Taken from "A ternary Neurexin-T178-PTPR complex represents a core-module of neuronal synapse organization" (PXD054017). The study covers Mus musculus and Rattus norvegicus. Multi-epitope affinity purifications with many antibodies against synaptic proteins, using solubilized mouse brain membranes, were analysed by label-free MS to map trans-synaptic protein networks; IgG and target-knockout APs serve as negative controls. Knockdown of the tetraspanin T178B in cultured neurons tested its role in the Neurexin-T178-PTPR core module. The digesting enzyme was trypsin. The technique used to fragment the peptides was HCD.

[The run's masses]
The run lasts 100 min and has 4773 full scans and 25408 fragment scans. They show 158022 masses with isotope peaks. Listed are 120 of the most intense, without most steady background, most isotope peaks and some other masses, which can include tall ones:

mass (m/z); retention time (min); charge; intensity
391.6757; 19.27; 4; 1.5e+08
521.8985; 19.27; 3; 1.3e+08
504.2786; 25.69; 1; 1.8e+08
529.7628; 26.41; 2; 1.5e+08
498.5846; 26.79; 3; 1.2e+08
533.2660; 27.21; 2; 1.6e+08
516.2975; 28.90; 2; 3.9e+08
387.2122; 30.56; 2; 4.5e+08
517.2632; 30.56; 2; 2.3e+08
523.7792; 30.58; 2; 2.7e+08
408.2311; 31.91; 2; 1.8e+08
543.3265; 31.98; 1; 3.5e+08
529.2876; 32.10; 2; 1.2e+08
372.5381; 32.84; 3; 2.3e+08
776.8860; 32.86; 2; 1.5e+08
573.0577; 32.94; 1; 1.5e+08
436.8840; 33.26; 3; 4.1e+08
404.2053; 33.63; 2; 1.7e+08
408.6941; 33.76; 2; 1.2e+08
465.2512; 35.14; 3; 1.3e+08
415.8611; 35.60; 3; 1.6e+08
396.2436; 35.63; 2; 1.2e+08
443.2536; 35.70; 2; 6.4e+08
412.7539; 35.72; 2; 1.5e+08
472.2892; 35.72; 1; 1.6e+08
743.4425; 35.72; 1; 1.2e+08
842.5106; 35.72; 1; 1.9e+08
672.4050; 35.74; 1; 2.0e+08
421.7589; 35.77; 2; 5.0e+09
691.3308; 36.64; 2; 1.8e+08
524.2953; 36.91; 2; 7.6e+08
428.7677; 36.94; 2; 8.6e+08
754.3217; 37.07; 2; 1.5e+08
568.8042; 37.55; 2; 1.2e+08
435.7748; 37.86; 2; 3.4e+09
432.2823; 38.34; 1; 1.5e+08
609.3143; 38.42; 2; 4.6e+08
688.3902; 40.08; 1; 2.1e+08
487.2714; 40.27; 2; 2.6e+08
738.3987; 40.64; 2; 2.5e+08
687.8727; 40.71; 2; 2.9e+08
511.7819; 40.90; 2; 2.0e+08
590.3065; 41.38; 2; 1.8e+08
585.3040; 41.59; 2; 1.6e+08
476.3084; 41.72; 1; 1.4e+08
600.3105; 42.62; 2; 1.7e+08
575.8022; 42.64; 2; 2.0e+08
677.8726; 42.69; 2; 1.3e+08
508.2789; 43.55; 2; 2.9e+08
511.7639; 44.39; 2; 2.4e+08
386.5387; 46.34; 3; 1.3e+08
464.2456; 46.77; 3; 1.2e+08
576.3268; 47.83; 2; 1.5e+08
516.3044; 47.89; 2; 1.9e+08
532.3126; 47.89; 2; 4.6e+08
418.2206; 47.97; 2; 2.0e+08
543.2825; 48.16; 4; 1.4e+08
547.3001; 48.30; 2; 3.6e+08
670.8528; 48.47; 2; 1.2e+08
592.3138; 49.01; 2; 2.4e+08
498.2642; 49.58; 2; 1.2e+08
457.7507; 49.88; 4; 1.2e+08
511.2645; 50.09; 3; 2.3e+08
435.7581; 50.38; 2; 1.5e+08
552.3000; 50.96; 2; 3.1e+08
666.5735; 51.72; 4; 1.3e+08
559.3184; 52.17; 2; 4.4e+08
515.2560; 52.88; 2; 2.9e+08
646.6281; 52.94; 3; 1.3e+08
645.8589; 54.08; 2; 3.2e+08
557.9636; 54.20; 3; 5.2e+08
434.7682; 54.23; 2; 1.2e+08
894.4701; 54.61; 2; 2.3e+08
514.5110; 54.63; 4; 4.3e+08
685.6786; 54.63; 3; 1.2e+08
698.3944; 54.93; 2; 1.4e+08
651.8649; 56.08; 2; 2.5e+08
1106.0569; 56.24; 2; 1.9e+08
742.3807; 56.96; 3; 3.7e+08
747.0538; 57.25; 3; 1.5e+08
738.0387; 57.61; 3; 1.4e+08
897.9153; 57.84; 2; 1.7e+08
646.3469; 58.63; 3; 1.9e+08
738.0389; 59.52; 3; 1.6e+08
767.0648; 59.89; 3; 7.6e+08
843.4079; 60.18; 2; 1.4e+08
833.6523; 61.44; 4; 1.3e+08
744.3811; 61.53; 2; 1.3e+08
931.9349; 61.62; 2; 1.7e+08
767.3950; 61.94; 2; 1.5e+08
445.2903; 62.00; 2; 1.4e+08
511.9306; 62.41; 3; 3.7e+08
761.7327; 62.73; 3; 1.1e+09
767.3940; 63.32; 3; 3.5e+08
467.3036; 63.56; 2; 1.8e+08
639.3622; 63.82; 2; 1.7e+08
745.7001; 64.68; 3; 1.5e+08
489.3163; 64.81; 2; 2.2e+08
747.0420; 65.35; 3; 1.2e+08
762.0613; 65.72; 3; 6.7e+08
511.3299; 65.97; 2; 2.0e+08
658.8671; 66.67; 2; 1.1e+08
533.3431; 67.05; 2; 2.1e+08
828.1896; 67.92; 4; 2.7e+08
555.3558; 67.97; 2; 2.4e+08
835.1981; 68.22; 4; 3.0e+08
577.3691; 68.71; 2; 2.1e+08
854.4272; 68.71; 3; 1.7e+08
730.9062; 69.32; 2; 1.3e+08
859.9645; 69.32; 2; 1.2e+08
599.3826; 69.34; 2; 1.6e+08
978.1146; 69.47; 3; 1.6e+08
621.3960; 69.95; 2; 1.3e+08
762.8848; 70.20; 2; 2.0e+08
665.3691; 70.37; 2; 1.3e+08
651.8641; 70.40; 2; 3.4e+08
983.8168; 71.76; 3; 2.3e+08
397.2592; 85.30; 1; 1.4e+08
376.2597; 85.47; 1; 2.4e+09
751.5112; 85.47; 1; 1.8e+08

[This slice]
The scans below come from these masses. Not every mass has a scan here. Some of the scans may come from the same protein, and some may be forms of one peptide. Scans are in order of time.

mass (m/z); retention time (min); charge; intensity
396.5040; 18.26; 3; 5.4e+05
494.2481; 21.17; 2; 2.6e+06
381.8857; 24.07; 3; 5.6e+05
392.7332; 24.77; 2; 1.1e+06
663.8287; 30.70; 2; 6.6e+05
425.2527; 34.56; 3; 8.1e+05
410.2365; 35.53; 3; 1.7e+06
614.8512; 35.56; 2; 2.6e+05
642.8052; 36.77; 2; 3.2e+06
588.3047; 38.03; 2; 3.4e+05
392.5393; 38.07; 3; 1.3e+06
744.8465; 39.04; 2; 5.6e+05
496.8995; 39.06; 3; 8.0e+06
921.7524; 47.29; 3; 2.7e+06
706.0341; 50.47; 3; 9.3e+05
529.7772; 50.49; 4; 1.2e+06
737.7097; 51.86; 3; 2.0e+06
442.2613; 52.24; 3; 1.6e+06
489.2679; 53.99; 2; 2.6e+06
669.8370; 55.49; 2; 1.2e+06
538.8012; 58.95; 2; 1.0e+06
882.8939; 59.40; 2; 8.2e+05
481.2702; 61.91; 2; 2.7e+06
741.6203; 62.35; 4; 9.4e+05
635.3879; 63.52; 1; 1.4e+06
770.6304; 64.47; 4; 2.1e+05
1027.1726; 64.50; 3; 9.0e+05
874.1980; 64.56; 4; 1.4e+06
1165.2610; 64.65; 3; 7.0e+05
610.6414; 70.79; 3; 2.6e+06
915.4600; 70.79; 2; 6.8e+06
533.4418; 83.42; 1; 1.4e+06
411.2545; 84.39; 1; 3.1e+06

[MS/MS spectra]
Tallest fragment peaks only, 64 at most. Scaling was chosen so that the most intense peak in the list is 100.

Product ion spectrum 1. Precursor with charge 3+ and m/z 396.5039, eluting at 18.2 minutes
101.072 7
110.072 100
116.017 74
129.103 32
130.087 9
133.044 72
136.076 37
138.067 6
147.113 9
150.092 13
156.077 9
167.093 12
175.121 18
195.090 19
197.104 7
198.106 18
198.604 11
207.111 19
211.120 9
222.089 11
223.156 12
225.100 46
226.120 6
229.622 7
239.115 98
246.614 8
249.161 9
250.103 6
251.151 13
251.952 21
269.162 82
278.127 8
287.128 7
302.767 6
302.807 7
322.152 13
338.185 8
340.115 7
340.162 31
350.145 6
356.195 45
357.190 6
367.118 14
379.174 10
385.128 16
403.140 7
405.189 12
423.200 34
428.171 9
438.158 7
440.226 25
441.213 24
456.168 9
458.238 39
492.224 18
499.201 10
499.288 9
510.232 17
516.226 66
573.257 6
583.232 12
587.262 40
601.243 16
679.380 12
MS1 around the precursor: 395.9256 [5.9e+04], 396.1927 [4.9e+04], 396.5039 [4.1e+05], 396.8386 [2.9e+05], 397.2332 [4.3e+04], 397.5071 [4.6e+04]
Fragment matches: 110.072 -> H immonium, 133.044 -> C(cam) immonium, 197.104 -> SH-CO internal, 211.120 -> a2, 225.100 -> SH internal, 239.115 -> b2, 251.151 -> y2-H2O, 269.162 -> y2, 322.152 -> b3-H2O, 338.185 -> y3-H2O, 340.162 -> b3, 356.195 -> y3, 367.118 -> C(+57.02)SH-H2O internal, 385.128 -> C(+57.02)SH internal, 423.200 -> b4-H2O, 441.213 -> b4, 456.168 -> AC(+57.02)SH internal, 516.226 -> y4, 583.232 -> b5-H2O, 587.262 -> y5, 601.243 -> b5
Proposed sequence: THTTC(+57.02)AC(+57.02)SHL
Confidence: confident, 99%
From: Adhesion G protein-coupled receptor L1 (Adgrl1, O88917, Rattus norvegicus)

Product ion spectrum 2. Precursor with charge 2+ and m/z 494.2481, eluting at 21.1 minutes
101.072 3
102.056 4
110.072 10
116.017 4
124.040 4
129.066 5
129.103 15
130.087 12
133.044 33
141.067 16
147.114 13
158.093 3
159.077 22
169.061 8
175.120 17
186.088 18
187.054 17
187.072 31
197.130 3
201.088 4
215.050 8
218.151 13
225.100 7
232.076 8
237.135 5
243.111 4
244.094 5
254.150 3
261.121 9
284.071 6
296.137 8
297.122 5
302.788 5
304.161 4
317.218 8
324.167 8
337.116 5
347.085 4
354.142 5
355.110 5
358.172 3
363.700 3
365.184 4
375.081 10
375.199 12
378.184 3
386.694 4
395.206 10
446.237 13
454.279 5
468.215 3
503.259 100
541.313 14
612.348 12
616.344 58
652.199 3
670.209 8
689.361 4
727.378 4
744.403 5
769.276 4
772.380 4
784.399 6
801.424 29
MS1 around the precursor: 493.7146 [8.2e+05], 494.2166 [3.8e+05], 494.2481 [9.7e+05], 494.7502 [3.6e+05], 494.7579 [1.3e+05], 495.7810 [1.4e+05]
Fragment matches: 101.072 -> Q immonium, 102.056 -> E immonium, 129.066 -> GA internal, 158.093 -> y1-NH3, 159.077 -> a2, 169.061 -> b2-H2O, 175.120 -> y1, 186.088 -> GQ internal, 187.072 -> b2, 201.088 -> AE internal, 244.094 -> b3, 304.161 -> y2, 354.142 -> b4-H2O, 358.172 -> y3-NH3, 363.700 -> y7-H2O^2+, 375.199 -> y3, 446.237 -> y4, 468.215 -> b5-NH3, 503.259 -> y5, 616.344 -> y6, 727.378 -> y7-NH3, 744.403 -> y7, 784.399 -> y8-NH3, 801.424 -> y8
Proposed sequence: GEGQLGAAER
Confidence: confident, 99%
From: Elongation factor 2 (Eef2, P05197, Rattus norvegicus)

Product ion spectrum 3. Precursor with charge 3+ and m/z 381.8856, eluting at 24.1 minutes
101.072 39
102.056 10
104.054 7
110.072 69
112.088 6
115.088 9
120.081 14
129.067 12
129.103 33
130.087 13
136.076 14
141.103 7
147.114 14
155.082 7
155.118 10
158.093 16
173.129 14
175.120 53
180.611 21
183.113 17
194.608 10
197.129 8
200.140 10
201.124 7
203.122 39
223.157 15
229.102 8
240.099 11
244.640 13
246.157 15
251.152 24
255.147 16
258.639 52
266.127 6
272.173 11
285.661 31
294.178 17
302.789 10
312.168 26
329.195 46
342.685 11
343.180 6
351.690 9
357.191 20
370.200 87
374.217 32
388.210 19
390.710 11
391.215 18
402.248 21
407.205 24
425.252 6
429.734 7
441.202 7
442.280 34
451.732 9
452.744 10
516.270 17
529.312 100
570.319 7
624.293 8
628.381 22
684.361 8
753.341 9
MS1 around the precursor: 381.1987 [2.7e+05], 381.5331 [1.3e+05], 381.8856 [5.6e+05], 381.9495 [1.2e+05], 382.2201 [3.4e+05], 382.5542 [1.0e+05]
Fragment matches: 101.072 -> Q immonium, 110.072 -> H immonium, 112.088 -> R-NH3 immonium, 155.082 -> GP internal, 158.093 -> y1-NH3, 173.129 -> SL-CO internal, 175.120 -> y1, 183.113 -> SL-H2O internal, 194.608 -> b3^2+, 201.124 -> SL internal, 223.157 -> a2, 251.152 -> b2, 255.147 -> y2-NH3, 258.639 -> b4^2+, 266.127 -> HQ internal, 272.173 -> y2, 312.168 -> y3-NH3, 329.195 -> y3, 342.685 -> b6-H2O^2+, 343.180 -> b6-NH3^2+, 351.690 -> b6^2+, 370.200 -> b3-H2O, 388.210 -> b3, 425.252 -> y4-NH3, 442.280 -> y4, 516.270 -> b4, 529.312 -> y5, 628.381 -> y6, 684.361 -> b6-H2O
Proposed sequence: HIHQVSLGPR
Confidence: confident, 99%
From: Adhesion G protein-coupled receptor L1 (Adgrl1, O88917, Rattus norvegicus)

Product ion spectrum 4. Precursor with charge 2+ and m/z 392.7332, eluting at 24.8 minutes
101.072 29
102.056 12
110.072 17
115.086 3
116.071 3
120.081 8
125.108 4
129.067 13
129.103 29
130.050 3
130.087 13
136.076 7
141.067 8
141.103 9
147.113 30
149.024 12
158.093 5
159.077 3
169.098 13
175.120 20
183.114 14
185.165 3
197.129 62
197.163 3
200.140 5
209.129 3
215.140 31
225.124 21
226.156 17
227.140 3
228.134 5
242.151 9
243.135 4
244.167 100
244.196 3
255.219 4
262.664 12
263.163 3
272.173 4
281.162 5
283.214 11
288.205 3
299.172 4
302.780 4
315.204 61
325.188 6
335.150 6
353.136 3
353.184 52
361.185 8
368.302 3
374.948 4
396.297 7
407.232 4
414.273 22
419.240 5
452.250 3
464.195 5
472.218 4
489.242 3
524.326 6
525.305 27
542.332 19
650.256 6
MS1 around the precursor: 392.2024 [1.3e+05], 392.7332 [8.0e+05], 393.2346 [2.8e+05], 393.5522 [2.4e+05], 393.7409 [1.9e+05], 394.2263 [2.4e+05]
Fragment matches: 101.072 -> Q immonium, 102.056 -> a1, 129.103 -> y1-H2O, 130.087 -> y1-NH3, 141.103 -> AP-CO internal, 147.113 -> y1, 169.098 -> AP internal, 200.140 -> QV-CO internal, 215.140 -> a2, 225.124 -> b2-H2O, 226.156 -> y2-H2O, 227.140 -> y2-NH3, 228.134 -> QV internal, 242.151 -> LQ internal, 243.135 -> b2, 244.167 -> y2, 299.172 -> QVA internal, 315.204 -> y3, 353.184 -> b3-H2O, 414.273 -> y4, 452.250 -> b4-H2O, 525.305 -> y5-NH3, 542.332 -> y5
Proposed sequence: ELQVAPK
Confidence: confident, 99%
From: Synaptotagmin-5 (Syt5, P47861, Rattus norvegicus)

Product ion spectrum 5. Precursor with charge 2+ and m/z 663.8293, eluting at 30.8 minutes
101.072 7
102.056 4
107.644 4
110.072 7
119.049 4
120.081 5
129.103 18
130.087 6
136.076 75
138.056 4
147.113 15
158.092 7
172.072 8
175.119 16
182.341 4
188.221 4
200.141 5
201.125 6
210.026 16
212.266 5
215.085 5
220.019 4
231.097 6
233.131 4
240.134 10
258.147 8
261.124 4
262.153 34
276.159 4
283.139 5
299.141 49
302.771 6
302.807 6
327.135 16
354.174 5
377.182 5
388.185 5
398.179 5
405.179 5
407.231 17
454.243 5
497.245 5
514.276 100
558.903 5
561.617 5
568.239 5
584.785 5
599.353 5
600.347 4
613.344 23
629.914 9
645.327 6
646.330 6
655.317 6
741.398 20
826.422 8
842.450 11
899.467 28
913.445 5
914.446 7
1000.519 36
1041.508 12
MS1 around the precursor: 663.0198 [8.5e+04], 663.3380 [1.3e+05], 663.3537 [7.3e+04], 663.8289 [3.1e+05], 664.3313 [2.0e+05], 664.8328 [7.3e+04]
Fragment matches: 101.072 -> Q immonium, 136.076 -> Y immonium, 158.092 -> y1-NH3, 175.119 -> y1, 283.139 -> PGQ internal, 299.141 -> a2, 327.135 -> b2, 388.185 -> TGTQ internal, 497.245 -> y5-NH3, 514.276 -> y5, 568.239 -> b5-H2O, 613.344 -> y6, 655.317 -> p-NH3^2+, 741.398 -> y7, 842.450 -> y8, 899.467 -> y9, 1000.519 -> y10
Proposed sequence: YYTGTQVPGQGR
Confidence: confident, 99%
From: Adhesion G protein-coupled receptor L1 (Adgrl1, O88917, Rattus norvegicus)

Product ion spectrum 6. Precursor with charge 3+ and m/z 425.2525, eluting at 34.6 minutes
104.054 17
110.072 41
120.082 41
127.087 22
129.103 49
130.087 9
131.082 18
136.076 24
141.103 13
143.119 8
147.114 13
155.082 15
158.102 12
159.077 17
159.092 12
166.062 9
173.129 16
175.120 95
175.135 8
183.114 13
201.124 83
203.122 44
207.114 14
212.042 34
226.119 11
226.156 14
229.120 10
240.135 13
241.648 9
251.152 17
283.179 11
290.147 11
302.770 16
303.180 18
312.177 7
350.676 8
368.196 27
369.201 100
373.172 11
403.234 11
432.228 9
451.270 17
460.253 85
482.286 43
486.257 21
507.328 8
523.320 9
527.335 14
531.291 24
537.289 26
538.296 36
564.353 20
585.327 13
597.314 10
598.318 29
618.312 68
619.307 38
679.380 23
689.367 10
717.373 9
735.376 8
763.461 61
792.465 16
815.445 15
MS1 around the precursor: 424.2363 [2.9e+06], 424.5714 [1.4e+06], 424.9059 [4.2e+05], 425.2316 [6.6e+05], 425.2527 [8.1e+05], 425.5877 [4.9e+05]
Fragment matches: 110.072 -> H immonium, 175.120 -> y1, 201.124 -> a2, 229.120 -> b2, 241.648 -> y4^2+, 283.179 -> GPK internal, 312.177 -> y2, 369.201 -> y3, 482.286 -> y4, 507.328 -> PKPAL internal, 523.320 -> y10^2+, 679.380 -> b7, 763.461 -> y7, 792.465 -> b8
Proposed sequence: DLGPKPALIGHR
Confidence: confident, 99%
From: Glycerophosphodiester phosphodiesterase domain containing 5 (Gdpd5, A0A8I6GK08, Rattus norvegicus)

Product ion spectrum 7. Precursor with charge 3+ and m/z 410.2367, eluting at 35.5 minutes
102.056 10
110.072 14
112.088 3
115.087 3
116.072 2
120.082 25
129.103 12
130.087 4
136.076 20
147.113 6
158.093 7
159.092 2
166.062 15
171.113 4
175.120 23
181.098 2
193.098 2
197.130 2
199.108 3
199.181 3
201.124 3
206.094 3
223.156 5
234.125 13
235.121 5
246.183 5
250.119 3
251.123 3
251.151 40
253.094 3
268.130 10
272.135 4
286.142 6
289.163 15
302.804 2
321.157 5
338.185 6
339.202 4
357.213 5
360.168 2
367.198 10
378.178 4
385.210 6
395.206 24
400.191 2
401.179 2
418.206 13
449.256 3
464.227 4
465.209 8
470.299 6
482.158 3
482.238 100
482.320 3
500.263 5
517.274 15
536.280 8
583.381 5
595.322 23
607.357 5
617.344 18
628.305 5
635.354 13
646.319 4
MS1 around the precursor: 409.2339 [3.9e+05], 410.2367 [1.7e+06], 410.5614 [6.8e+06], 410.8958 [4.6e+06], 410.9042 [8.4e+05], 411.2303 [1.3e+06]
Fragment matches: 102.056 -> E immonium, 112.088 -> R-NH3 immonium, 158.093 -> y1-NH3, 175.120 -> y1, 272.135 -> y2-NH3, 289.163 -> y2, 400.191 -> y3-H2O, 401.179 -> y3-NH3, 418.206 -> y3, 470.299 -> b4, 517.274 -> y4, 583.381 -> b5, 628.305 -> y5-H2O, 646.319 -> y5
Proposed sequence: KIVELEVENR
Confidence: confident, 99%
From: Microtubule cross-linking factor 3 (Mtcl3, Q6NZL0, Mus musculus) (or a close relative)
Likely also present: IHPTSVISGYR/3 at m/z 410.56, with 251.151 -> b2, 338.185 -> y2, 395.206 -> y3, 449.256 -> b4, 482.238 -> y4, 595.322 -> y5, 635.354 -> b6

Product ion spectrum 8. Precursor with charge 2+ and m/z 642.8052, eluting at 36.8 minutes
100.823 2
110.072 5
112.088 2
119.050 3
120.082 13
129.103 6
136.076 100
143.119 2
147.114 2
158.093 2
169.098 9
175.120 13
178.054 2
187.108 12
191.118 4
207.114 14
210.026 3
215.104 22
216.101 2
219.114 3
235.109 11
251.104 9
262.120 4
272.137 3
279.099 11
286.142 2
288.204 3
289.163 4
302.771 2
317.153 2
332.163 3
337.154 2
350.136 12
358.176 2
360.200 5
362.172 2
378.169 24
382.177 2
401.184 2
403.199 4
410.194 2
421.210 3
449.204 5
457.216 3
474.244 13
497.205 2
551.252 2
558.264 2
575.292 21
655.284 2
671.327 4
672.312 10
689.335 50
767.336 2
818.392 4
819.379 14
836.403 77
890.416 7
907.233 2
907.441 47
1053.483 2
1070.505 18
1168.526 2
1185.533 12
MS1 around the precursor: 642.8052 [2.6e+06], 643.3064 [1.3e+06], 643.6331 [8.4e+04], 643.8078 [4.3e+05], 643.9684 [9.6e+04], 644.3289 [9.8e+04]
Fragment matches: 112.088 -> R-NH3 immonium, 120.082 -> F immonium, 136.076 -> Y immonium, 158.093 -> y1-NH3, 175.120 -> y1, 187.108 -> a2, 191.118 -> AF-CO internal, 207.114 -> YA-CO internal, 215.104 -> b2, 216.101 -> NT internal, 219.114 -> AF internal, 235.109 -> YA internal, 251.104 -> DY-CO internal, 262.120 -> FN internal, 272.137 -> y2-NH3, 279.099 -> DY internal, 289.163 -> y2, 350.136 -> DYA internal, 360.200 -> y3, 378.169 -> b3, 382.177 -> YAF internal, 410.194 -> y7-NH3^2+, 421.210 -> a4, 449.204 -> b4, 457.216 -> y4-NH3, 474.244 -> y4, 497.205 -> DYAF internal, 558.264 -> y5-NH3, 575.292 -> y5, 671.327 -> y6-H2O, 672.312 -> y6-NH3, 689.335 -> y6, 818.392 -> y7-H2O, 819.379 -> y7-NH3, 836.403 -> y7, 890.416 -> y8-NH3, 907.441 -> y8, 1053.483 -> y9-NH3, 1070.505 -> y9, 1185.533 -> y10
Proposed sequence: VDYAFNTNANR
Confidence: confident, 99%
From: Adhesion G protein-coupled receptor L1 (Adgrl1, O88917, Rattus norvegicus)

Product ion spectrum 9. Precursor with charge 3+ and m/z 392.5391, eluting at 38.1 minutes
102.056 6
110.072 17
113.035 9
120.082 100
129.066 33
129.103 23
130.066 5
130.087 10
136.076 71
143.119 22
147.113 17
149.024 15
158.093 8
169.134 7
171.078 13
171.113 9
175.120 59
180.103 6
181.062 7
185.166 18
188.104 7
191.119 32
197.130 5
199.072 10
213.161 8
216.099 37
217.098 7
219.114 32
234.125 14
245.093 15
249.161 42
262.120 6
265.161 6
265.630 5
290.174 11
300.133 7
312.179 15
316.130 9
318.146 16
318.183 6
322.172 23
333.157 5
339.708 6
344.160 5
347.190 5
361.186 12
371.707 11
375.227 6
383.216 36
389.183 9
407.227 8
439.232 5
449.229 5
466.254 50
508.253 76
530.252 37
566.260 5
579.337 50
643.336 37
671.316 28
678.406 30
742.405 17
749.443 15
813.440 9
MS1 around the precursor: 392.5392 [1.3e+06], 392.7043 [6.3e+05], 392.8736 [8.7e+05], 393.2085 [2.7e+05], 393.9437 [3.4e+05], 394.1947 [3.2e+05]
Fragment matches: 110.072 -> H immonium, 120.082 -> F immonium, 158.093 -> y1-NH3, 175.120 -> y1, 188.104 -> a2, 199.072 -> b2-NH3, 216.099 -> b2, 265.630 -> y4^2+, 290.174 -> y5-CH4SO^2+, 312.179 -> y2, 318.183 -> FAV internal, 322.172 -> y5^2+, 333.157 -> NFA internal, 339.708 -> y6-CH4SO^2+, 371.707 -> y6^2+, 375.227 -> y7-CH4SO^2+, 383.216 -> y3, 407.227 -> y7^2+, 466.254 -> y4-CH4SO, 530.252 -> y4, 579.337 -> y5-CH4SO, 643.336 -> y5, 678.406 -> y6-CH4SO, 742.405 -> y6, 749.443 -> y7-CH4SO, 813.440 -> y7
Proposed sequence: TNFAVLM(+15.99)AHR
Confidence: confident, 99%
From: Adhesion G protein-coupled receptor L1 (Adgrl1, O88917, Rattus norvegicus)

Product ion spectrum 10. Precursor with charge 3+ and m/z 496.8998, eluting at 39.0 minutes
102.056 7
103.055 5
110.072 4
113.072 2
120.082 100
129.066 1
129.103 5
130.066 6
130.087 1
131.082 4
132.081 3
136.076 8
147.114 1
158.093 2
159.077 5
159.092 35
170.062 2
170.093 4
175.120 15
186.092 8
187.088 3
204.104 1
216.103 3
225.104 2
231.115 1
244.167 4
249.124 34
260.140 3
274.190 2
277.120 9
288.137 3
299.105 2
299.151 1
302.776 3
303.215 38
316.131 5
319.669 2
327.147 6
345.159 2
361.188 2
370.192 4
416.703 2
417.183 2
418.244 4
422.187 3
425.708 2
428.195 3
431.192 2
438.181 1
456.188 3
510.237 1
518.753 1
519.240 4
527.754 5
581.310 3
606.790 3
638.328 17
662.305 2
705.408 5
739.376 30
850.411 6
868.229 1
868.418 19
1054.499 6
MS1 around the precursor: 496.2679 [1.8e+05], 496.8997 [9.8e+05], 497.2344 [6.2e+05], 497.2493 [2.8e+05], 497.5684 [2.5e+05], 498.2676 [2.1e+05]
Fragment matches: 102.056 -> E immonium, 120.082 -> F immonium, 131.082 -> GT-CO internal, 136.076 -> Y immonium, 158.093 -> y1-NH3, 159.077 -> GT internal, 159.092 -> W immonium, 175.120 -> y1, 249.124 -> a2, 260.140 -> TW-CO internal, 277.120 -> b2, 288.137 -> TW internal, 303.215 -> y2, 316.131 -> b3-H2O, 319.669 -> y5^2+, 327.147 -> GTW-H2O internal, 345.159 -> GTW internal, 361.188 -> y6-H2O^2+, 370.192 -> y6^2+, 417.183 -> b4-H2O, 418.244 -> y3, 425.708 -> y7-H2O^2+, 518.753 -> y8-H2O^2+, 519.240 -> y8-NH3^2+, 527.754 -> y8^2+, 581.310 -> y4, 606.790 -> y10^2+, 638.328 -> y5, 662.305 -> y11-H2O^2+, 739.376 -> y6, 850.411 -> y7-H2O, 868.418 -> y7, 1054.499 -> y8
Proposed sequence: FEGTWETGYDKR
Confidence: confident, 99%
From: Adhesion G protein-coupled receptor L1 (Adgrl1, O88917, Rattus norvegicus)

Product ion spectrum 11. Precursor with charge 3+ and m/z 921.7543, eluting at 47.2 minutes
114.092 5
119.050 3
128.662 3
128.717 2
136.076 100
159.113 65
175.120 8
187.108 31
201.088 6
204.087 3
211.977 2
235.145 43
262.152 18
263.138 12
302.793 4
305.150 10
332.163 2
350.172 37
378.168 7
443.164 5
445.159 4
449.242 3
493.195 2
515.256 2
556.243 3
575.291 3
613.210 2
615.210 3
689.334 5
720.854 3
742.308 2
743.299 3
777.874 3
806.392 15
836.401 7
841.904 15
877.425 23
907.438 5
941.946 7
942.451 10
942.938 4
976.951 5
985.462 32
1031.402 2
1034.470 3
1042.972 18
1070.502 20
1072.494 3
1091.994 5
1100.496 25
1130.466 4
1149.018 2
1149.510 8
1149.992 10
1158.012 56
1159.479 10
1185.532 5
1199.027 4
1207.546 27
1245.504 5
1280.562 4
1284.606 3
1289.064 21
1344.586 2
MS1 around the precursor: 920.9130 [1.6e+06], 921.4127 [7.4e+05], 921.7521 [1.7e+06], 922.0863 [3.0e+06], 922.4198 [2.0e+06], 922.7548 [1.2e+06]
Compared with scan 8, the neutral mass is about 1478.65 Da heavier. Shared peaks include that scan's y1, y5, y6, y7, y8, y9 and y10.
Fragment matches: 136.076 -> Y immonium, 159.113 -> a2, 175.120 -> y1, 187.108 -> b2, 201.088 -> EA internal, 235.145 -> VY-CO internal, 263.138 -> VY internal, 332.163 -> b3-H2O, 350.172 -> b3, 378.168 -> YVD internal, 445.159 -> VDDD internal, 449.242 -> b4, 493.195 -> YVDD internal, 575.291 -> y5, 689.334 -> y6, 720.854 -> y12^2+, 777.874 -> y13^2+, 806.392 -> y14^2+, 836.401 -> y7, 841.904 -> y15^2+, 877.425 -> y16^2+, 907.438 -> y8, 941.946 -> y17^2+, 942.451 -> y17^2+ M+1, 976.951 -> y18-NH3^2+, 985.462 -> y18^2+, 1034.470 -> y19-NH3^2+, 1042.972 -> y19^2+, 1070.502 -> y9, 1091.994 -> y20-NH3^2+, 1100.496 -> y20^2+, 1158.012 -> y21^2+, 1185.532 -> y10, 1199.027 -> y22-NH3^2+, 1207.546 -> y22^2+, 1280.562 -> y23-NH3^2+, 1284.606 -> y11, 1289.064 -> y23^2+
Proposed sequence: SVYVDDDSEAAGNRVDYAFNTNANR
Confidence: confident, 99%
From: Adhesion G protein-coupled receptor L1 (Adgrl1, O88917, Rattus norvegicus)

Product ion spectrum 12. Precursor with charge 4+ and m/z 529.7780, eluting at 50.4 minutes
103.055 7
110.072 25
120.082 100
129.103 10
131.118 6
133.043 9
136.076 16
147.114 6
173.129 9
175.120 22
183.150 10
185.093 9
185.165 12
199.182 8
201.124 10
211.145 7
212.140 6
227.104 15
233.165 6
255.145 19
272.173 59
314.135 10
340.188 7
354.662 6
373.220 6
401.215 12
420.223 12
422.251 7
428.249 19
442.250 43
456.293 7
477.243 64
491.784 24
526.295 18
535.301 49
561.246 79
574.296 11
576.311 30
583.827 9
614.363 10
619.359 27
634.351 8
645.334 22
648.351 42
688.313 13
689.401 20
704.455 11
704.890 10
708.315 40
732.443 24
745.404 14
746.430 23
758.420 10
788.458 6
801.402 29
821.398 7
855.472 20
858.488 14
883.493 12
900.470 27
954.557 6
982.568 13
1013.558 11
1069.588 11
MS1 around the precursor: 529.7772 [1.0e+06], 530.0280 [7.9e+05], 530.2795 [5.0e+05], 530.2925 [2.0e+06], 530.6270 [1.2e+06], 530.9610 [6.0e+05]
Fragment matches: 110.072 -> H immonium, 120.082 -> F immonium, 133.043 -> C(cam) immonium, 175.120 -> y1, 185.093 -> SP internal, 227.104 -> PE internal, 255.145 -> y2-NH3, 272.173 -> y2, 314.135 -> SPE internal, 340.188 -> PEL internal, 354.662 -> y5^2+, 401.215 -> y3, 422.251 -> b4, 442.250 -> b8^2+, 491.784 -> b9^2+, 526.295 -> b10-H2O^2+, 535.301 -> b10^2+, 561.246 -> y4, 583.827 -> b11^2+, 648.351 -> b12^2+, 704.890 -> b13^2+, 708.315 -> y5, 746.430 -> b7, 821.398 -> y6, 883.493 -> b8, 982.568 -> b9, 1069.588 -> b10
Proposed sequence: RPPAPNLHVSPELFC(+57.02)EPR
Confidence: confident, 99%
From: Adhesion G protein-coupled receptor L1 (Adgrl1, O88917, Rattus norvegicus)

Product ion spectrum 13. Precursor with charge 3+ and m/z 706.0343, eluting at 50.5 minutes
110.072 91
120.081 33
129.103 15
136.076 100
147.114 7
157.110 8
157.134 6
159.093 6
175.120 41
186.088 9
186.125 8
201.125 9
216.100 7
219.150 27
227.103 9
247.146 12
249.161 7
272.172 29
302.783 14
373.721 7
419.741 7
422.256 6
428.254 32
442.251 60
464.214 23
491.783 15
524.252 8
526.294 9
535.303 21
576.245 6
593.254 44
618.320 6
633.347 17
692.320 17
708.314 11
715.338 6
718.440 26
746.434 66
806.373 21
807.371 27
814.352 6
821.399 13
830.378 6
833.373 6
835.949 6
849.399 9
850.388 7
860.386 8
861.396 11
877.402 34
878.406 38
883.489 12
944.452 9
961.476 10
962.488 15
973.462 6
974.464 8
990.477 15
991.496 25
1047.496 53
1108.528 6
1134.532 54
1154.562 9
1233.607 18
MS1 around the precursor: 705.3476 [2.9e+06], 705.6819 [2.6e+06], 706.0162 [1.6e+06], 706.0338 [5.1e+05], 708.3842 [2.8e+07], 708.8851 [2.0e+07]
Same neutral mass as scan 12, in a different charge state and at about the same time. The peaks in common include that scan's b8, b8^2+, b9^2+, b10^2+, y1, y2, y5 and y6.
Fragment matches: 110.072 -> H immonium, 120.081 -> F immonium, 157.110 -> y1-H2O, 175.120 -> y1, 227.103 -> PE internal, 272.172 -> y2, 373.721 -> b7^2+, 422.256 -> b4, 442.251 -> b8^2+, 491.783 -> b9^2+, 524.252 -> y8^2+, 526.294 -> b10-H2O^2+, 535.303 -> b10^2+, 633.347 -> b6, 708.314 -> y5, 718.440 -> a7, 746.434 -> b7, 821.399 -> y6, 883.489 -> b8, 962.488 -> b17-H2O^2+, 1047.496 -> y8, 1134.532 -> y9, 1233.607 -> y10
Proposed sequence: RPPAPNLHVSPELFC(+57.02)EPR
Confidence: confident, 99%
From: Adhesion G protein-coupled receptor L1 (Adgrl1, O88917, Rattus norvegicus)
Likely also present: FVSQTNGNLYIANVESSDR/3 at m/z 705.35, with 247.146 -> b2, 464.214 -> y4, 593.254 -> y5, 692.320 -> y6, 877.402 -> y8, 961.476 -> b9

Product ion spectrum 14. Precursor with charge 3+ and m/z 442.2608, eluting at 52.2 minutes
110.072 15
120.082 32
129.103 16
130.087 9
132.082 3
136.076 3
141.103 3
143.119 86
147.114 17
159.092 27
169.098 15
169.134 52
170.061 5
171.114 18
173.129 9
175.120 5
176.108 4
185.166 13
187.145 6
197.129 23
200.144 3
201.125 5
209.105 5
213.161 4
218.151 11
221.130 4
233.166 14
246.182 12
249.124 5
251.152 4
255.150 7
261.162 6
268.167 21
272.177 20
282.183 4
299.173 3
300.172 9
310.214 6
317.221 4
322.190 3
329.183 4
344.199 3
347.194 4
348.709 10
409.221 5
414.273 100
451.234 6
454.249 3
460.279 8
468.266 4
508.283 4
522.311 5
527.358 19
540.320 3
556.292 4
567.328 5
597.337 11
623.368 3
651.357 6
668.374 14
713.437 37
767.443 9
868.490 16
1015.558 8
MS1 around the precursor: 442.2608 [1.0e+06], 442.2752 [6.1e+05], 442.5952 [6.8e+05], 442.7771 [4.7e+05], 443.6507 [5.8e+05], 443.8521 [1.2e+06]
Fragment matches: 110.072 -> H immonium, 120.082 -> F immonium, 129.103 -> y1-H2O, 130.087 -> y1-NH3, 147.114 -> y1, 169.134 -> a2, 197.129 -> b2, 201.125 -> y2-NH3, 218.151 -> y2, 299.173 -> y5^2+, 310.214 -> b3, 322.190 -> AHL internal, 329.183 -> y3-H2O, 347.194 -> y3, 409.221 -> TVAH internal, 451.234 -> AHLE internal, 460.279 -> y4, 508.283 -> y9^2+, 540.320 -> b5-H2O, 597.337 -> y5, 668.374 -> y6, 767.443 -> y7, 868.490 -> y8, 1015.558 -> y9
Proposed sequence: PVIFTVAHLEAK
Confidence: confident, 99%
From: Adhesion G protein-coupled receptor L1 (Adgrl1, O88917, Rattus norvegicus)

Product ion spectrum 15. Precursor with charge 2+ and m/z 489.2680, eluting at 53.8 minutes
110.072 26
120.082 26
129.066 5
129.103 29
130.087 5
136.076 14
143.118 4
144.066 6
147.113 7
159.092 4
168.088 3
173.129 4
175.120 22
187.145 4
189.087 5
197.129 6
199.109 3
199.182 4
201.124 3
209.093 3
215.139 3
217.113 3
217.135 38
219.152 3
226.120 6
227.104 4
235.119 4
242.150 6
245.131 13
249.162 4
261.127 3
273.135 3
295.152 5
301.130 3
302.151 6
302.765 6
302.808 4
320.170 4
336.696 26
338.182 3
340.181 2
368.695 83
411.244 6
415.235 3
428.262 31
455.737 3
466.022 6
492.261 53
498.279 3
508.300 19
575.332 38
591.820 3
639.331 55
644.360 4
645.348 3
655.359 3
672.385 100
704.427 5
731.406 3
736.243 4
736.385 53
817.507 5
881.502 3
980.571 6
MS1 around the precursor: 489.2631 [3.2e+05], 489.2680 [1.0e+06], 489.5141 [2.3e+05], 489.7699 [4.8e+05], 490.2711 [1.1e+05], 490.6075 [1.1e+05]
Fragment matches: 120.082 -> F immonium, 129.066 -> b2, 175.120 -> y1, 242.150 -> b3, 302.151 -> PFG internal, 320.170 -> y5^2+, 336.696 -> y6-CH4SO^2+, 368.695 -> y6^2+, 415.235 -> GLPF internal, 428.262 -> y4-CH4SO, 492.261 -> y4, 575.332 -> y5-CH4SO, 639.331 -> y5, 672.385 -> y6-CH4SO, 736.385 -> y6
Proposed sequence: AGLPFGLM(+15.99)R
Confidence: confident, 99%
From: Adhesion G protein-coupled receptor L1 (Adgrl1, O88917, Rattus norvegicus)

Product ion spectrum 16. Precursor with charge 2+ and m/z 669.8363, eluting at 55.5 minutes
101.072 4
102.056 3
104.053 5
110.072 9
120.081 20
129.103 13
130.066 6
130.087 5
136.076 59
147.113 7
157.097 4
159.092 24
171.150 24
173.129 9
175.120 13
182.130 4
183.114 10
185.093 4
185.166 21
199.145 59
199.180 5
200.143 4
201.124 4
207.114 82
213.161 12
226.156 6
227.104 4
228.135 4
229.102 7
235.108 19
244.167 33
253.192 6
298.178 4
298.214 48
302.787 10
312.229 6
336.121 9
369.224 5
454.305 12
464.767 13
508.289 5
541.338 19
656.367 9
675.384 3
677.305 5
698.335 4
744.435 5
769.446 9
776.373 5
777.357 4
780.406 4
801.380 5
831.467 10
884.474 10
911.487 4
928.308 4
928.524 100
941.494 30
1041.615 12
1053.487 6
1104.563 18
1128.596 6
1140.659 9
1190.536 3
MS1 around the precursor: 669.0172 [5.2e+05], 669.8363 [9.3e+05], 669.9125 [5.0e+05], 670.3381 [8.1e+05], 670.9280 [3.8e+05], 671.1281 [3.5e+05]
Fragment matches: 120.081 -> F immonium, 129.103 -> y1-H2O, 130.087 -> y1-NH3, 136.076 -> Y immonium, 147.113 -> y1, 207.114 -> a2, 226.156 -> y2-H2O, 235.108 -> b2, 244.167 -> y2, 298.178 -> SPL internal, 336.121 -> YGD internal, 454.305 -> y4, 541.338 -> y5, 656.367 -> y6, 769.446 -> y7, 884.474 -> y8, 941.494 -> y9, 1104.563 -> y10
Proposed sequence: SFYGDLDSPLPK
Confidence: confident, 99%
From: Microtubule cross-linking factor 3 (Mtcl3, Q6NZL0, Mus musculus)
Likely also present: VVVLPSGALQISR/2 at m/z 669.91, with 175.120 -> y1, 199.145 -> b2, 298.214 -> b3, 744.435 -> y7, 831.467 -> y8, 928.524 -> y9, 1041.615 -> y10

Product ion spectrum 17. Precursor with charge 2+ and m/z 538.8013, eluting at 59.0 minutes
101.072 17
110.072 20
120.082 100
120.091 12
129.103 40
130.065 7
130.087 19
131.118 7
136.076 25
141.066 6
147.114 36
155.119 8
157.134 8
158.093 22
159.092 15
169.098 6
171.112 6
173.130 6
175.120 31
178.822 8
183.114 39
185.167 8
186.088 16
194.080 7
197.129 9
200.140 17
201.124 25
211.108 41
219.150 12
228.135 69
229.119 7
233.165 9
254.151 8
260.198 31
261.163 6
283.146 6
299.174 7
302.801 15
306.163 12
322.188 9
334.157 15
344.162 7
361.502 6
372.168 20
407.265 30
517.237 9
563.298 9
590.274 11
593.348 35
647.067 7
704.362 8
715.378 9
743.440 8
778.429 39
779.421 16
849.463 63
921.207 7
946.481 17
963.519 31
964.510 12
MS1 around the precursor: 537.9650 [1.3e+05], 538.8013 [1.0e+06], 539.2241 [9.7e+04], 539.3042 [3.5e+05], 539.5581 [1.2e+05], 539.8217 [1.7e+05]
Fragment matches: 101.072 -> Q immonium, 120.082 -> F immonium, 129.103 -> y1-H2O, 130.087 -> y1-NH3, 147.114 -> y1, 158.093 -> NA-CO internal, 159.092 -> W immonium, 186.088 -> NA internal, 200.140 -> a2, 211.108 -> b2-NH3, 228.135 -> b2, 233.165 -> FL-CO internal, 260.198 -> y2, 261.163 -> FL internal, 299.174 -> b3, 306.163 -> WF-CO internal, 334.157 -> WF internal, 372.168 -> GQW internal, 407.265 -> y3, 593.348 -> y4, 778.429 -> y6, 849.463 -> y7, 946.481 -> y8-NH3
Proposed sequence: LNAGQWFLK
Confidence: confident, 99%
From: Glycerophosphodiester phosphodiesterase domain containing 5 (Gdpd5, A0A8I6GK08, Rattus norvegicus)

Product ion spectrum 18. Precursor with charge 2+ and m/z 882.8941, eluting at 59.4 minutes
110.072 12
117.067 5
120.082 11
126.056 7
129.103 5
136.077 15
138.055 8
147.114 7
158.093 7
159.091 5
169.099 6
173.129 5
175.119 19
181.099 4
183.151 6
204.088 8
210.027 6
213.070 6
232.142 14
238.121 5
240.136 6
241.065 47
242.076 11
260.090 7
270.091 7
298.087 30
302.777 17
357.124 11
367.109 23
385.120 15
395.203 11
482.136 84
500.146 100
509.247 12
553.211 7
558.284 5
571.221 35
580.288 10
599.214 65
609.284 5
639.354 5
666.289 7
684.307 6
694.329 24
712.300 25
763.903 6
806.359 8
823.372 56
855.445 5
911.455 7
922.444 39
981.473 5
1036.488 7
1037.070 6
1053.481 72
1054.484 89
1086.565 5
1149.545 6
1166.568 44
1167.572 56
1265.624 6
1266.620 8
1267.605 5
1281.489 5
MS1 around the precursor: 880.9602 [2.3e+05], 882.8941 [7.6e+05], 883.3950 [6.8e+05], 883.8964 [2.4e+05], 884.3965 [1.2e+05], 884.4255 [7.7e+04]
Fragment matches: 136.077 -> Y immonium, 158.093 -> y1-NH3, 175.119 -> y1, 213.070 -> a2, 232.142 -> y2, 241.065 -> b2, 242.076 -> GSD-H2O internal, 260.090 -> GSD internal, 270.091 -> a3, 298.087 -> b3, 357.124 -> a4, 367.109 -> b4-H2O, 385.120 -> b4, 395.203 -> y3, 482.136 -> b5-H2O, 500.146 -> b5, 509.247 -> y4, 571.221 -> a6, 580.288 -> y5, 599.214 -> b6, 684.307 -> a7, 694.329 -> y6, 712.300 -> b7, 823.372 -> y7, 922.444 -> y8, 1053.481 -> y9, 1054.484 -> y9 M+1, 1149.545 -> y10-NH3, 1166.568 -> y10, 1167.572 -> y10 M+1, 1265.624 -> y11, 1266.620 -> y11 M+1
Proposed sequence: C(+39.99)PGSDVIMVENANYGR
Confidence: leaning, 75%
From: Adhesion G protein-coupled receptor L1 (Adgrl1, O88917, Rattus norvegicus), if the peptide is right

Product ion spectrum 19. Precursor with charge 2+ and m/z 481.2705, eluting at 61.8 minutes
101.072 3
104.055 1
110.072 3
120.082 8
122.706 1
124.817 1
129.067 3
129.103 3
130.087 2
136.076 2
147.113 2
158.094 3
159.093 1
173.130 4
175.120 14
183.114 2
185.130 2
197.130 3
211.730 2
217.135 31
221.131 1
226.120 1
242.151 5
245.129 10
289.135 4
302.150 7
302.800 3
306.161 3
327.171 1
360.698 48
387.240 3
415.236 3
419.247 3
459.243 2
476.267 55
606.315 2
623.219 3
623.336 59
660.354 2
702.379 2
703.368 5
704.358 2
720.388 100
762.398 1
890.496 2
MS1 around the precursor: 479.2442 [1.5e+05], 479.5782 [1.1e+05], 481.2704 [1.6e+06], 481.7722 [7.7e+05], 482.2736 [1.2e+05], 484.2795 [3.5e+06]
Against scan 15, this peptide measures about 15.99 Da lighter. Recurring here: scan 15's b2, b3 and y1. Shifted by that mass, divided by the ion's charge: scan 15's y4 to 476.267, y5 to 623.336, y6 to 720.388, y6^2+ to 360.698.
Fragment matches: 101.072 -> a2, 104.055 -> M immonium, 120.082 -> F immonium, 129.067 -> b2, 158.094 -> y1-NH3, 175.120 -> y1, 217.135 -> PF-CO internal, 242.151 -> b3, 245.129 -> PF internal, 289.135 -> y2-NH3, 302.150 -> PFG internal, 306.161 -> y2, 360.698 -> y6^2+, 415.236 -> GLPF internal, 419.247 -> y3, 459.243 -> y4-NH3, 476.267 -> y4, 606.315 -> y5-NH3, 623.336 -> y5, 703.368 -> y6-NH3, 720.388 -> y6, 890.496 -> y8
Proposed sequence: AGLPFGLMR
Confidence: confident, 99%
From: Adhesion G protein-coupled receptor L1 (Adgrl1, O88917, Rattus norvegicus)

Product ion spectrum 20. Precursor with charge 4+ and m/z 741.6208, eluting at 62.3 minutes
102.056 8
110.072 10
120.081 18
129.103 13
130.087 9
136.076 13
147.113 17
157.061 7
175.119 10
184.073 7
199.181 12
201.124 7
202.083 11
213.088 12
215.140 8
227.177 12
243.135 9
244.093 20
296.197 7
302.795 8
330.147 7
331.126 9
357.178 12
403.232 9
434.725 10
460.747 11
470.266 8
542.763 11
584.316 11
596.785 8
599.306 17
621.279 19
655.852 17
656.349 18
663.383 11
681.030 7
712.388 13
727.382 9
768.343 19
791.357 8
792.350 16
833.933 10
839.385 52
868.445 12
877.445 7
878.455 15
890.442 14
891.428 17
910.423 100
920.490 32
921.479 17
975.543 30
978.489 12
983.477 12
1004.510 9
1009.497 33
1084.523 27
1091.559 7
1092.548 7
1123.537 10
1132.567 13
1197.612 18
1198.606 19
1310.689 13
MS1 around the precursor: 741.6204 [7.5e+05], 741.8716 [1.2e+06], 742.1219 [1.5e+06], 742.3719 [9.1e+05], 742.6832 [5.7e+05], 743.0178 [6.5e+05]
Fragment matches: 102.056 -> E immonium, 110.072 -> H immonium, 120.081 -> F immonium, 129.103 -> y1-H2O, 130.087 -> y1-NH3, 147.113 -> y1, 184.073 -> NS-H2O internal, 199.181 -> II-CO internal, 202.083 -> NS internal, 215.140 -> IT internal, 227.177 -> II internal, 243.135 -> EI internal, 244.093 -> NE internal, 330.147 -> b3, 331.126 -> SNE internal, 357.178 -> NEI internal, 434.725 -> y7^2+, 542.763 -> y9^2+, 584.316 -> y5, 596.785 -> b12-H2O^2+, 599.306 -> y10^2+, 621.279 -> b6, 655.852 -> y11^2+, 656.349 -> y11^2+ M+1, 712.388 -> y12^2+, 768.343 -> b7, 833.933 -> y14^2+, 839.385 -> b8, 868.445 -> y7, 877.445 -> y15^2+, 910.423 -> b9, 983.477 -> y8, 1009.497 -> b10, 1084.523 -> y9, 1123.537 -> b11, 1197.612 -> y10, 1198.606 -> y10 M+1, 1310.689 -> y11
Proposed sequence: (-17.03)-QFAGPHFAAVNSSNEIIITDFHNHSVK
Confidence: confident, 99%
From: Tripartite motif-containing protein 2 (Trim2, D3ZQG6, Rattus norvegicus)

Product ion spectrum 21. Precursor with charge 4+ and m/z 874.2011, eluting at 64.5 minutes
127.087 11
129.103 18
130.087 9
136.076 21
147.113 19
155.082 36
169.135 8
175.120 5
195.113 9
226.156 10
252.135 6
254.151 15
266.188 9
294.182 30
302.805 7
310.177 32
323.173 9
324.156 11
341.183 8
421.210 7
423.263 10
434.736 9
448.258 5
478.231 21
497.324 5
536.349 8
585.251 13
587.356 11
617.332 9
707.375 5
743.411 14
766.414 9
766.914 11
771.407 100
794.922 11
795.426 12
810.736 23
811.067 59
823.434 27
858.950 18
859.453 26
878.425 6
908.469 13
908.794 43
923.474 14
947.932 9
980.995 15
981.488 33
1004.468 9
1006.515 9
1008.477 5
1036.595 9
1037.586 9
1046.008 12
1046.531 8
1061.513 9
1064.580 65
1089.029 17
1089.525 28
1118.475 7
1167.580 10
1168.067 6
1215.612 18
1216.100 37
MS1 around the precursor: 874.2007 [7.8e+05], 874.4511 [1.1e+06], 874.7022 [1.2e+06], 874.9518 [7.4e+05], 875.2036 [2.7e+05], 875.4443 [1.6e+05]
Fragment matches: 127.087 -> a2, 129.103 -> y1-H2O, 130.087 -> y1-NH3, 136.076 -> Y immonium, 147.113 -> y1, 155.082 -> b2, 195.113 -> PP internal, 252.135 -> b3, 254.151 -> VPG internal, 294.182 -> PPV internal, 310.177 -> y2, 324.156 -> PPE internal, 341.183 -> PGVS internal, 421.210 -> PPPE internal, 423.263 -> y3, 448.258 -> PPVPG internal, 478.231 -> b5, 536.349 -> y4, 585.251 -> PGVSED internal, 587.356 -> PPVPPV internal, 617.332 -> PPEPPV internal, 743.411 -> a8, 766.414 -> y14^2+, 766.914 -> y14^2+ M+1, 771.407 -> b8, 794.922 -> y15^2+, 795.426 -> y15^2+ M+1, 810.736 -> y24^3+, 811.067 -> y24^3+ M+1, 823.434 -> y16^2+, 858.950 -> y17^2+, 859.453 -> y17^2+ M+1, 908.469 -> y27^3+, 923.474 -> y18^2+, 980.995 -> y19^2+, 981.488 -> y19^2+ M+1, 1064.580 -> b11, 1089.029 -> y21^2+, 1089.525 -> y21^2+ M+1, 1215.612 -> y24^2+
Proposed sequence: GPPPEPPVPPVPGVSEDEAGGPGGADRAEIELLYK
Confidence: fairly confident, 90%
From: Adhesion G protein-coupled receptor L1 (Adgrl1, O88917, Rattus norvegicus)

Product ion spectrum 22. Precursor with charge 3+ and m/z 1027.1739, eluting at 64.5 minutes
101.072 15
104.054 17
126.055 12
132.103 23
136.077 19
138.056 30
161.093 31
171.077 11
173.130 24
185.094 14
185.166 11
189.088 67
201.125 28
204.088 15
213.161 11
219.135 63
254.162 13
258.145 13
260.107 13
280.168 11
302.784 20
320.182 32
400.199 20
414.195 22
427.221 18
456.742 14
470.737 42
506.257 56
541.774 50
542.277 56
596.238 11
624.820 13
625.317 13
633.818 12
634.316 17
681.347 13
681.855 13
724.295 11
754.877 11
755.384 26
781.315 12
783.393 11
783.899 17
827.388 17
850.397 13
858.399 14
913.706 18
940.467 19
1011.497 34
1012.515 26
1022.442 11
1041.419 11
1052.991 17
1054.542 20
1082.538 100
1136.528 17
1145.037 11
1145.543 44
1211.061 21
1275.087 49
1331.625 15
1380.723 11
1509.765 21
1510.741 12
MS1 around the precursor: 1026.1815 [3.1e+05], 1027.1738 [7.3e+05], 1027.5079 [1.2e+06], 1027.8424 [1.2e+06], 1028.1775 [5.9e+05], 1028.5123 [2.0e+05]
Fragment matches: 101.072 -> Q immonium, 104.054 -> M immonium, 132.103 -> y1, 136.077 -> Y immonium, 161.093 -> TS-CO internal, 171.077 -> TS-H2O internal, 185.094 -> PS internal, 185.166 -> LV-CO internal, 189.088 -> TS internal, 201.125 -> y2-H2O, 213.161 -> LV internal, 219.135 -> y2, 254.162 -> b2, 260.107 -> QM internal, 320.182 -> y3, 414.195 -> b7^2+, 427.221 -> PSLE internal, 470.737 -> b8^2+, 506.257 -> b9^2+, 541.774 -> b10^2+, 542.277 -> b10^2+ M+1, 624.820 -> b12-H2O^2+, 625.317 -> b12-H2O^2+ M+1, 633.818 -> b12^2+, 634.316 -> b12^2+ M+1, 681.347 -> b13-H2O^2+, 754.877 -> b14^2+, 783.393 -> b15^2+, 783.899 -> b15^2+ M+1, 827.388 -> b7, 940.467 -> b8, 1011.497 -> b9, 1054.542 -> a10, 1082.538 -> b10, 1136.528 -> b23-NH3^2+, 1145.037 -> b23^2+
Proposed sequence: RPSHEGYLAAPSLEGPGPDGDGQMQLVTSL
Confidence: fairly confident, 90%
From: Adhesion G protein-coupled receptor L1 (Adgrl1, O88917, Rattus norvegicus)

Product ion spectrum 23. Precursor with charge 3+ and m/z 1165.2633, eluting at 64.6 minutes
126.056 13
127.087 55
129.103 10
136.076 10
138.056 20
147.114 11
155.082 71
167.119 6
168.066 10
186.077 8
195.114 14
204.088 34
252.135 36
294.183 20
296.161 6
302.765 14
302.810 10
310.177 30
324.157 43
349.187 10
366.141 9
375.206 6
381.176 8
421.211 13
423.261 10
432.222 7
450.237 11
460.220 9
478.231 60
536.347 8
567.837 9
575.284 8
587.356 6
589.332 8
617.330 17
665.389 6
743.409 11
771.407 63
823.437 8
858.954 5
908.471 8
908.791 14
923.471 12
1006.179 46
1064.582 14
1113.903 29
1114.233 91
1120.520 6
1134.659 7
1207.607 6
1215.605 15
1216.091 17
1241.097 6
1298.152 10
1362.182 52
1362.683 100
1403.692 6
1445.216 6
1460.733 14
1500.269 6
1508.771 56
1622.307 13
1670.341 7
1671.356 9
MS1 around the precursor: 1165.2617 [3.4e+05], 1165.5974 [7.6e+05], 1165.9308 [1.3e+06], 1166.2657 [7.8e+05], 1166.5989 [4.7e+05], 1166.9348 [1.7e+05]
Same neutral mass as scan 21, in a different charge state and at about the same time. Recurring here: scan 21's y1, y2, y3, y4, y16^2+, y17^2+, y18^2+ and y24^2+.
Fragment matches: 127.087 -> a2, 129.103 -> y1-H2O, 136.076 -> Y immonium, 147.114 -> y1, 155.082 -> b2, 167.119 -> PP-CO internal, 195.114 -> PP internal, 252.135 -> b3, 294.183 -> PPV internal, 310.177 -> y2, 324.157 -> PPE internal, 349.187 -> b4, 421.211 -> PPPE internal, 423.261 -> y3, 450.237 -> a5, 460.220 -> b5-H2O, 478.231 -> b5, 536.347 -> y4, 567.837 -> y9^2+, 575.284 -> b6, 587.356 -> PPVPPV internal, 617.330 -> PPEPPV internal, 665.389 -> y5, 743.409 -> a8, 771.407 -> b8, 823.437 -> y16^2+, 858.954 -> y17^2+, 923.471 -> y18^2+, 1064.582 -> b11, 1113.903 -> y33^3+, 1114.233 -> y33^3+ M+1, 1134.659 -> y9, 1215.605 -> y24^2+, 1362.182 -> y27^2+, 1362.683 -> y27^2+ M+1, 1500.269 -> y30-NH3^2+, 1508.771 -> y30^2+, 1670.341 -> y33^2+
Proposed sequence: GPPPEPPVPPVPGVSEDEAGGPGGADRAEIELLYK
Confidence: fairly confident, 90%
From: Adhesion G protein-coupled receptor L1 (Adgrl1, O88917, Rattus norvegicus)

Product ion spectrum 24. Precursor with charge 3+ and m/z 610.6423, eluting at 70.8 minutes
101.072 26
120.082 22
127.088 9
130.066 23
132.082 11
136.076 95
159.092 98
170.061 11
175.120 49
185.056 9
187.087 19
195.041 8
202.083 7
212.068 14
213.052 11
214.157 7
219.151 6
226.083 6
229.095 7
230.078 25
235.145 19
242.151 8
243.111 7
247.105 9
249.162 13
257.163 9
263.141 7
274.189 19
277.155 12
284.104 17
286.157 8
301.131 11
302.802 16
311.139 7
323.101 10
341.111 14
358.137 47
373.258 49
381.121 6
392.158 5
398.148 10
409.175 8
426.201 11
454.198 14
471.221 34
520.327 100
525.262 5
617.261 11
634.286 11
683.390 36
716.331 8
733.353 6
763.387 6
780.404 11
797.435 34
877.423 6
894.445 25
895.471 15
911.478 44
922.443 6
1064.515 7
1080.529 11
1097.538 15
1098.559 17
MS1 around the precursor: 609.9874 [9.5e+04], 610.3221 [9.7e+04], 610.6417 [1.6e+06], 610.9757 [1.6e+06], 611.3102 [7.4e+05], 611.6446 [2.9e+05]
Fragment matches: 101.072 -> Q immonium, 120.082 -> F immonium, 136.076 -> Y immonium, 159.092 -> W immonium, 175.120 -> y1, 202.083 -> a2, 212.068 -> b2-H2O, 213.052 -> b2-NH3, 214.157 -> QL-CO internal, 229.095 -> NN internal, 230.078 -> b2, 235.145 -> YV-CO internal, 242.151 -> QL internal, 243.111 -> NQ internal, 249.162 -> LY-CO internal, 257.163 -> y2-NH3, 263.141 -> YV internal, 274.189 -> y2, 277.155 -> LY internal, 286.157 -> VW internal, 301.131 -> WN internal, 311.139 -> YF internal, 341.111 -> b3-NH3, 358.137 -> b3, 373.258 -> y3, 392.158 -> NNY internal, 454.198 -> b4-NH3, 471.221 -> b4, 520.327 -> y4, 617.261 -> b5-NH3, 634.286 -> b5, 683.390 -> y5, 716.331 -> b6-NH3, 733.353 -> b6, 780.404 -> y6-NH3, 797.435 -> y6, 894.445 -> y7-NH3, 911.478 -> y7, 1080.529 -> y8-NH3
Proposed sequence: DNQLYVWNNYFVVR
Confidence: confident, 99%
From: Adhesion G protein-coupled receptor L1 (Adgrl1, O88917, Rattus norvegicus)

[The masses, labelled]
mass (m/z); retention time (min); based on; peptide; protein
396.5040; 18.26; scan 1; THTTC(+57.02)AC(+57.02)SHL; Adgrl1
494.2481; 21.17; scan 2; GEGQLGAAER; Eef2
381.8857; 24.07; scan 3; HIHQVSLGPR; Adgrl1
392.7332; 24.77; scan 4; ELQVAPK; Syt5
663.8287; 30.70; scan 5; YYTGTQVPGQGR; Adgrl1
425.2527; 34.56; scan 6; DLGPKPALIGHR; Gdpd5
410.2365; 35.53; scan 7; KIVELEVENR; Mtcl3 (or a close relative)
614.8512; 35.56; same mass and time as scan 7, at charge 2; KIVELEVENR; Mtcl3 (or a close relative)
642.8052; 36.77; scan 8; VDYAFNTNANR; Adgrl1
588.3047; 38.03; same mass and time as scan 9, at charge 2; TNFAVLM(+15.99)AHR; Adgrl1
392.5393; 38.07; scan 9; TNFAVLM(+15.99)AHR; Adgrl1
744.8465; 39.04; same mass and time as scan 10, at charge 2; FEGTWETGYDKR; Adgrl1
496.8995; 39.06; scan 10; FEGTWETGYDKR; Adgrl1
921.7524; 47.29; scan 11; SVYVDDDSEAAGNRVDYAFNTNANR; Adgrl1
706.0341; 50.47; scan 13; RPPAPNLHVSPELFC(+57.02)EPR; Adgrl1
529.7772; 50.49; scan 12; RPPAPNLHVSPELFC(+57.02)EPR; Adgrl1
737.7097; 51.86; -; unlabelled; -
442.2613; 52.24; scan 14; PVIFTVAHLEAK; Adgrl1
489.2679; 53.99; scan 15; AGLPFGLM(+15.99)R; Adgrl1
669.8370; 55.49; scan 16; SFYGDLDSPLPK; Mtcl3
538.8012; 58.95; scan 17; LNAGQWFLK; Gdpd5
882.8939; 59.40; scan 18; C(+39.99)PGSDVIMVENANYGR (uncertain); Adgrl1, if the peptide is right
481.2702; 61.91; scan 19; AGLPFGLMR; Adgrl1
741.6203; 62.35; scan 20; (-17.03)-QFAGPHFAAVNSSNEIIITDFHNHSVK; Trim2
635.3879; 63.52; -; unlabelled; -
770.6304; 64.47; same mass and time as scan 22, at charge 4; RPSHEGYLAAPSLEGPGPDGDGQMQLVTSL; Adgrl1
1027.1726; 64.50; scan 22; RPSHEGYLAAPSLEGPGPDGDGQMQLVTSL; Adgrl1
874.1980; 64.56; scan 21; GPPPEPPVPPVPGVSEDEAGGPGGADRAEIELLYK; Adgrl1
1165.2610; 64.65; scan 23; GPPPEPPVPPVPGVSEDEAGGPGGADRAEIELLYK; Adgrl1
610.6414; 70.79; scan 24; DNQLYVWNNYFVVR; Adgrl1
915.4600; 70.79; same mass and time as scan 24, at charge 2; DNQLYVWNNYFVVR; Adgrl1
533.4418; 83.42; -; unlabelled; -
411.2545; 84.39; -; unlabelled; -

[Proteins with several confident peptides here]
- Scans 1, 3, 5, 8, 9, 10, 11, 12, 13, 14, 15, 19, 21, 22, 23 and 24: 13 peptides of Adhesion G protein-coupled receptor L1 (Adgrl1, O88917, Rattus norvegicus). These scans cover residues 28-36, 302-313, 330-354, 378-391, 466-483, 783-794, 828-847, 1140-1161, 1345-1379 and 1486-1515 of its 1515 residues. Scan 18 may belong here too.
- Scans 6 and 17: 2 peptides of Glycerophosphodiester phosphodiesterase domain containing 5 (Gdpd5, A0A8I6GK08, Rattus norvegicus). These scans cover residues 223-234 and 308-316 of its 610 residues.
- Scans 7 and 16: 2 peptides of Microtubule cross-linking factor 3 (Mtcl3, Q6NZL0, Mus musculus). These scans cover residues 560-571 and 602-611 of its 945 residues. 1 of the peptides could also come from a close relative.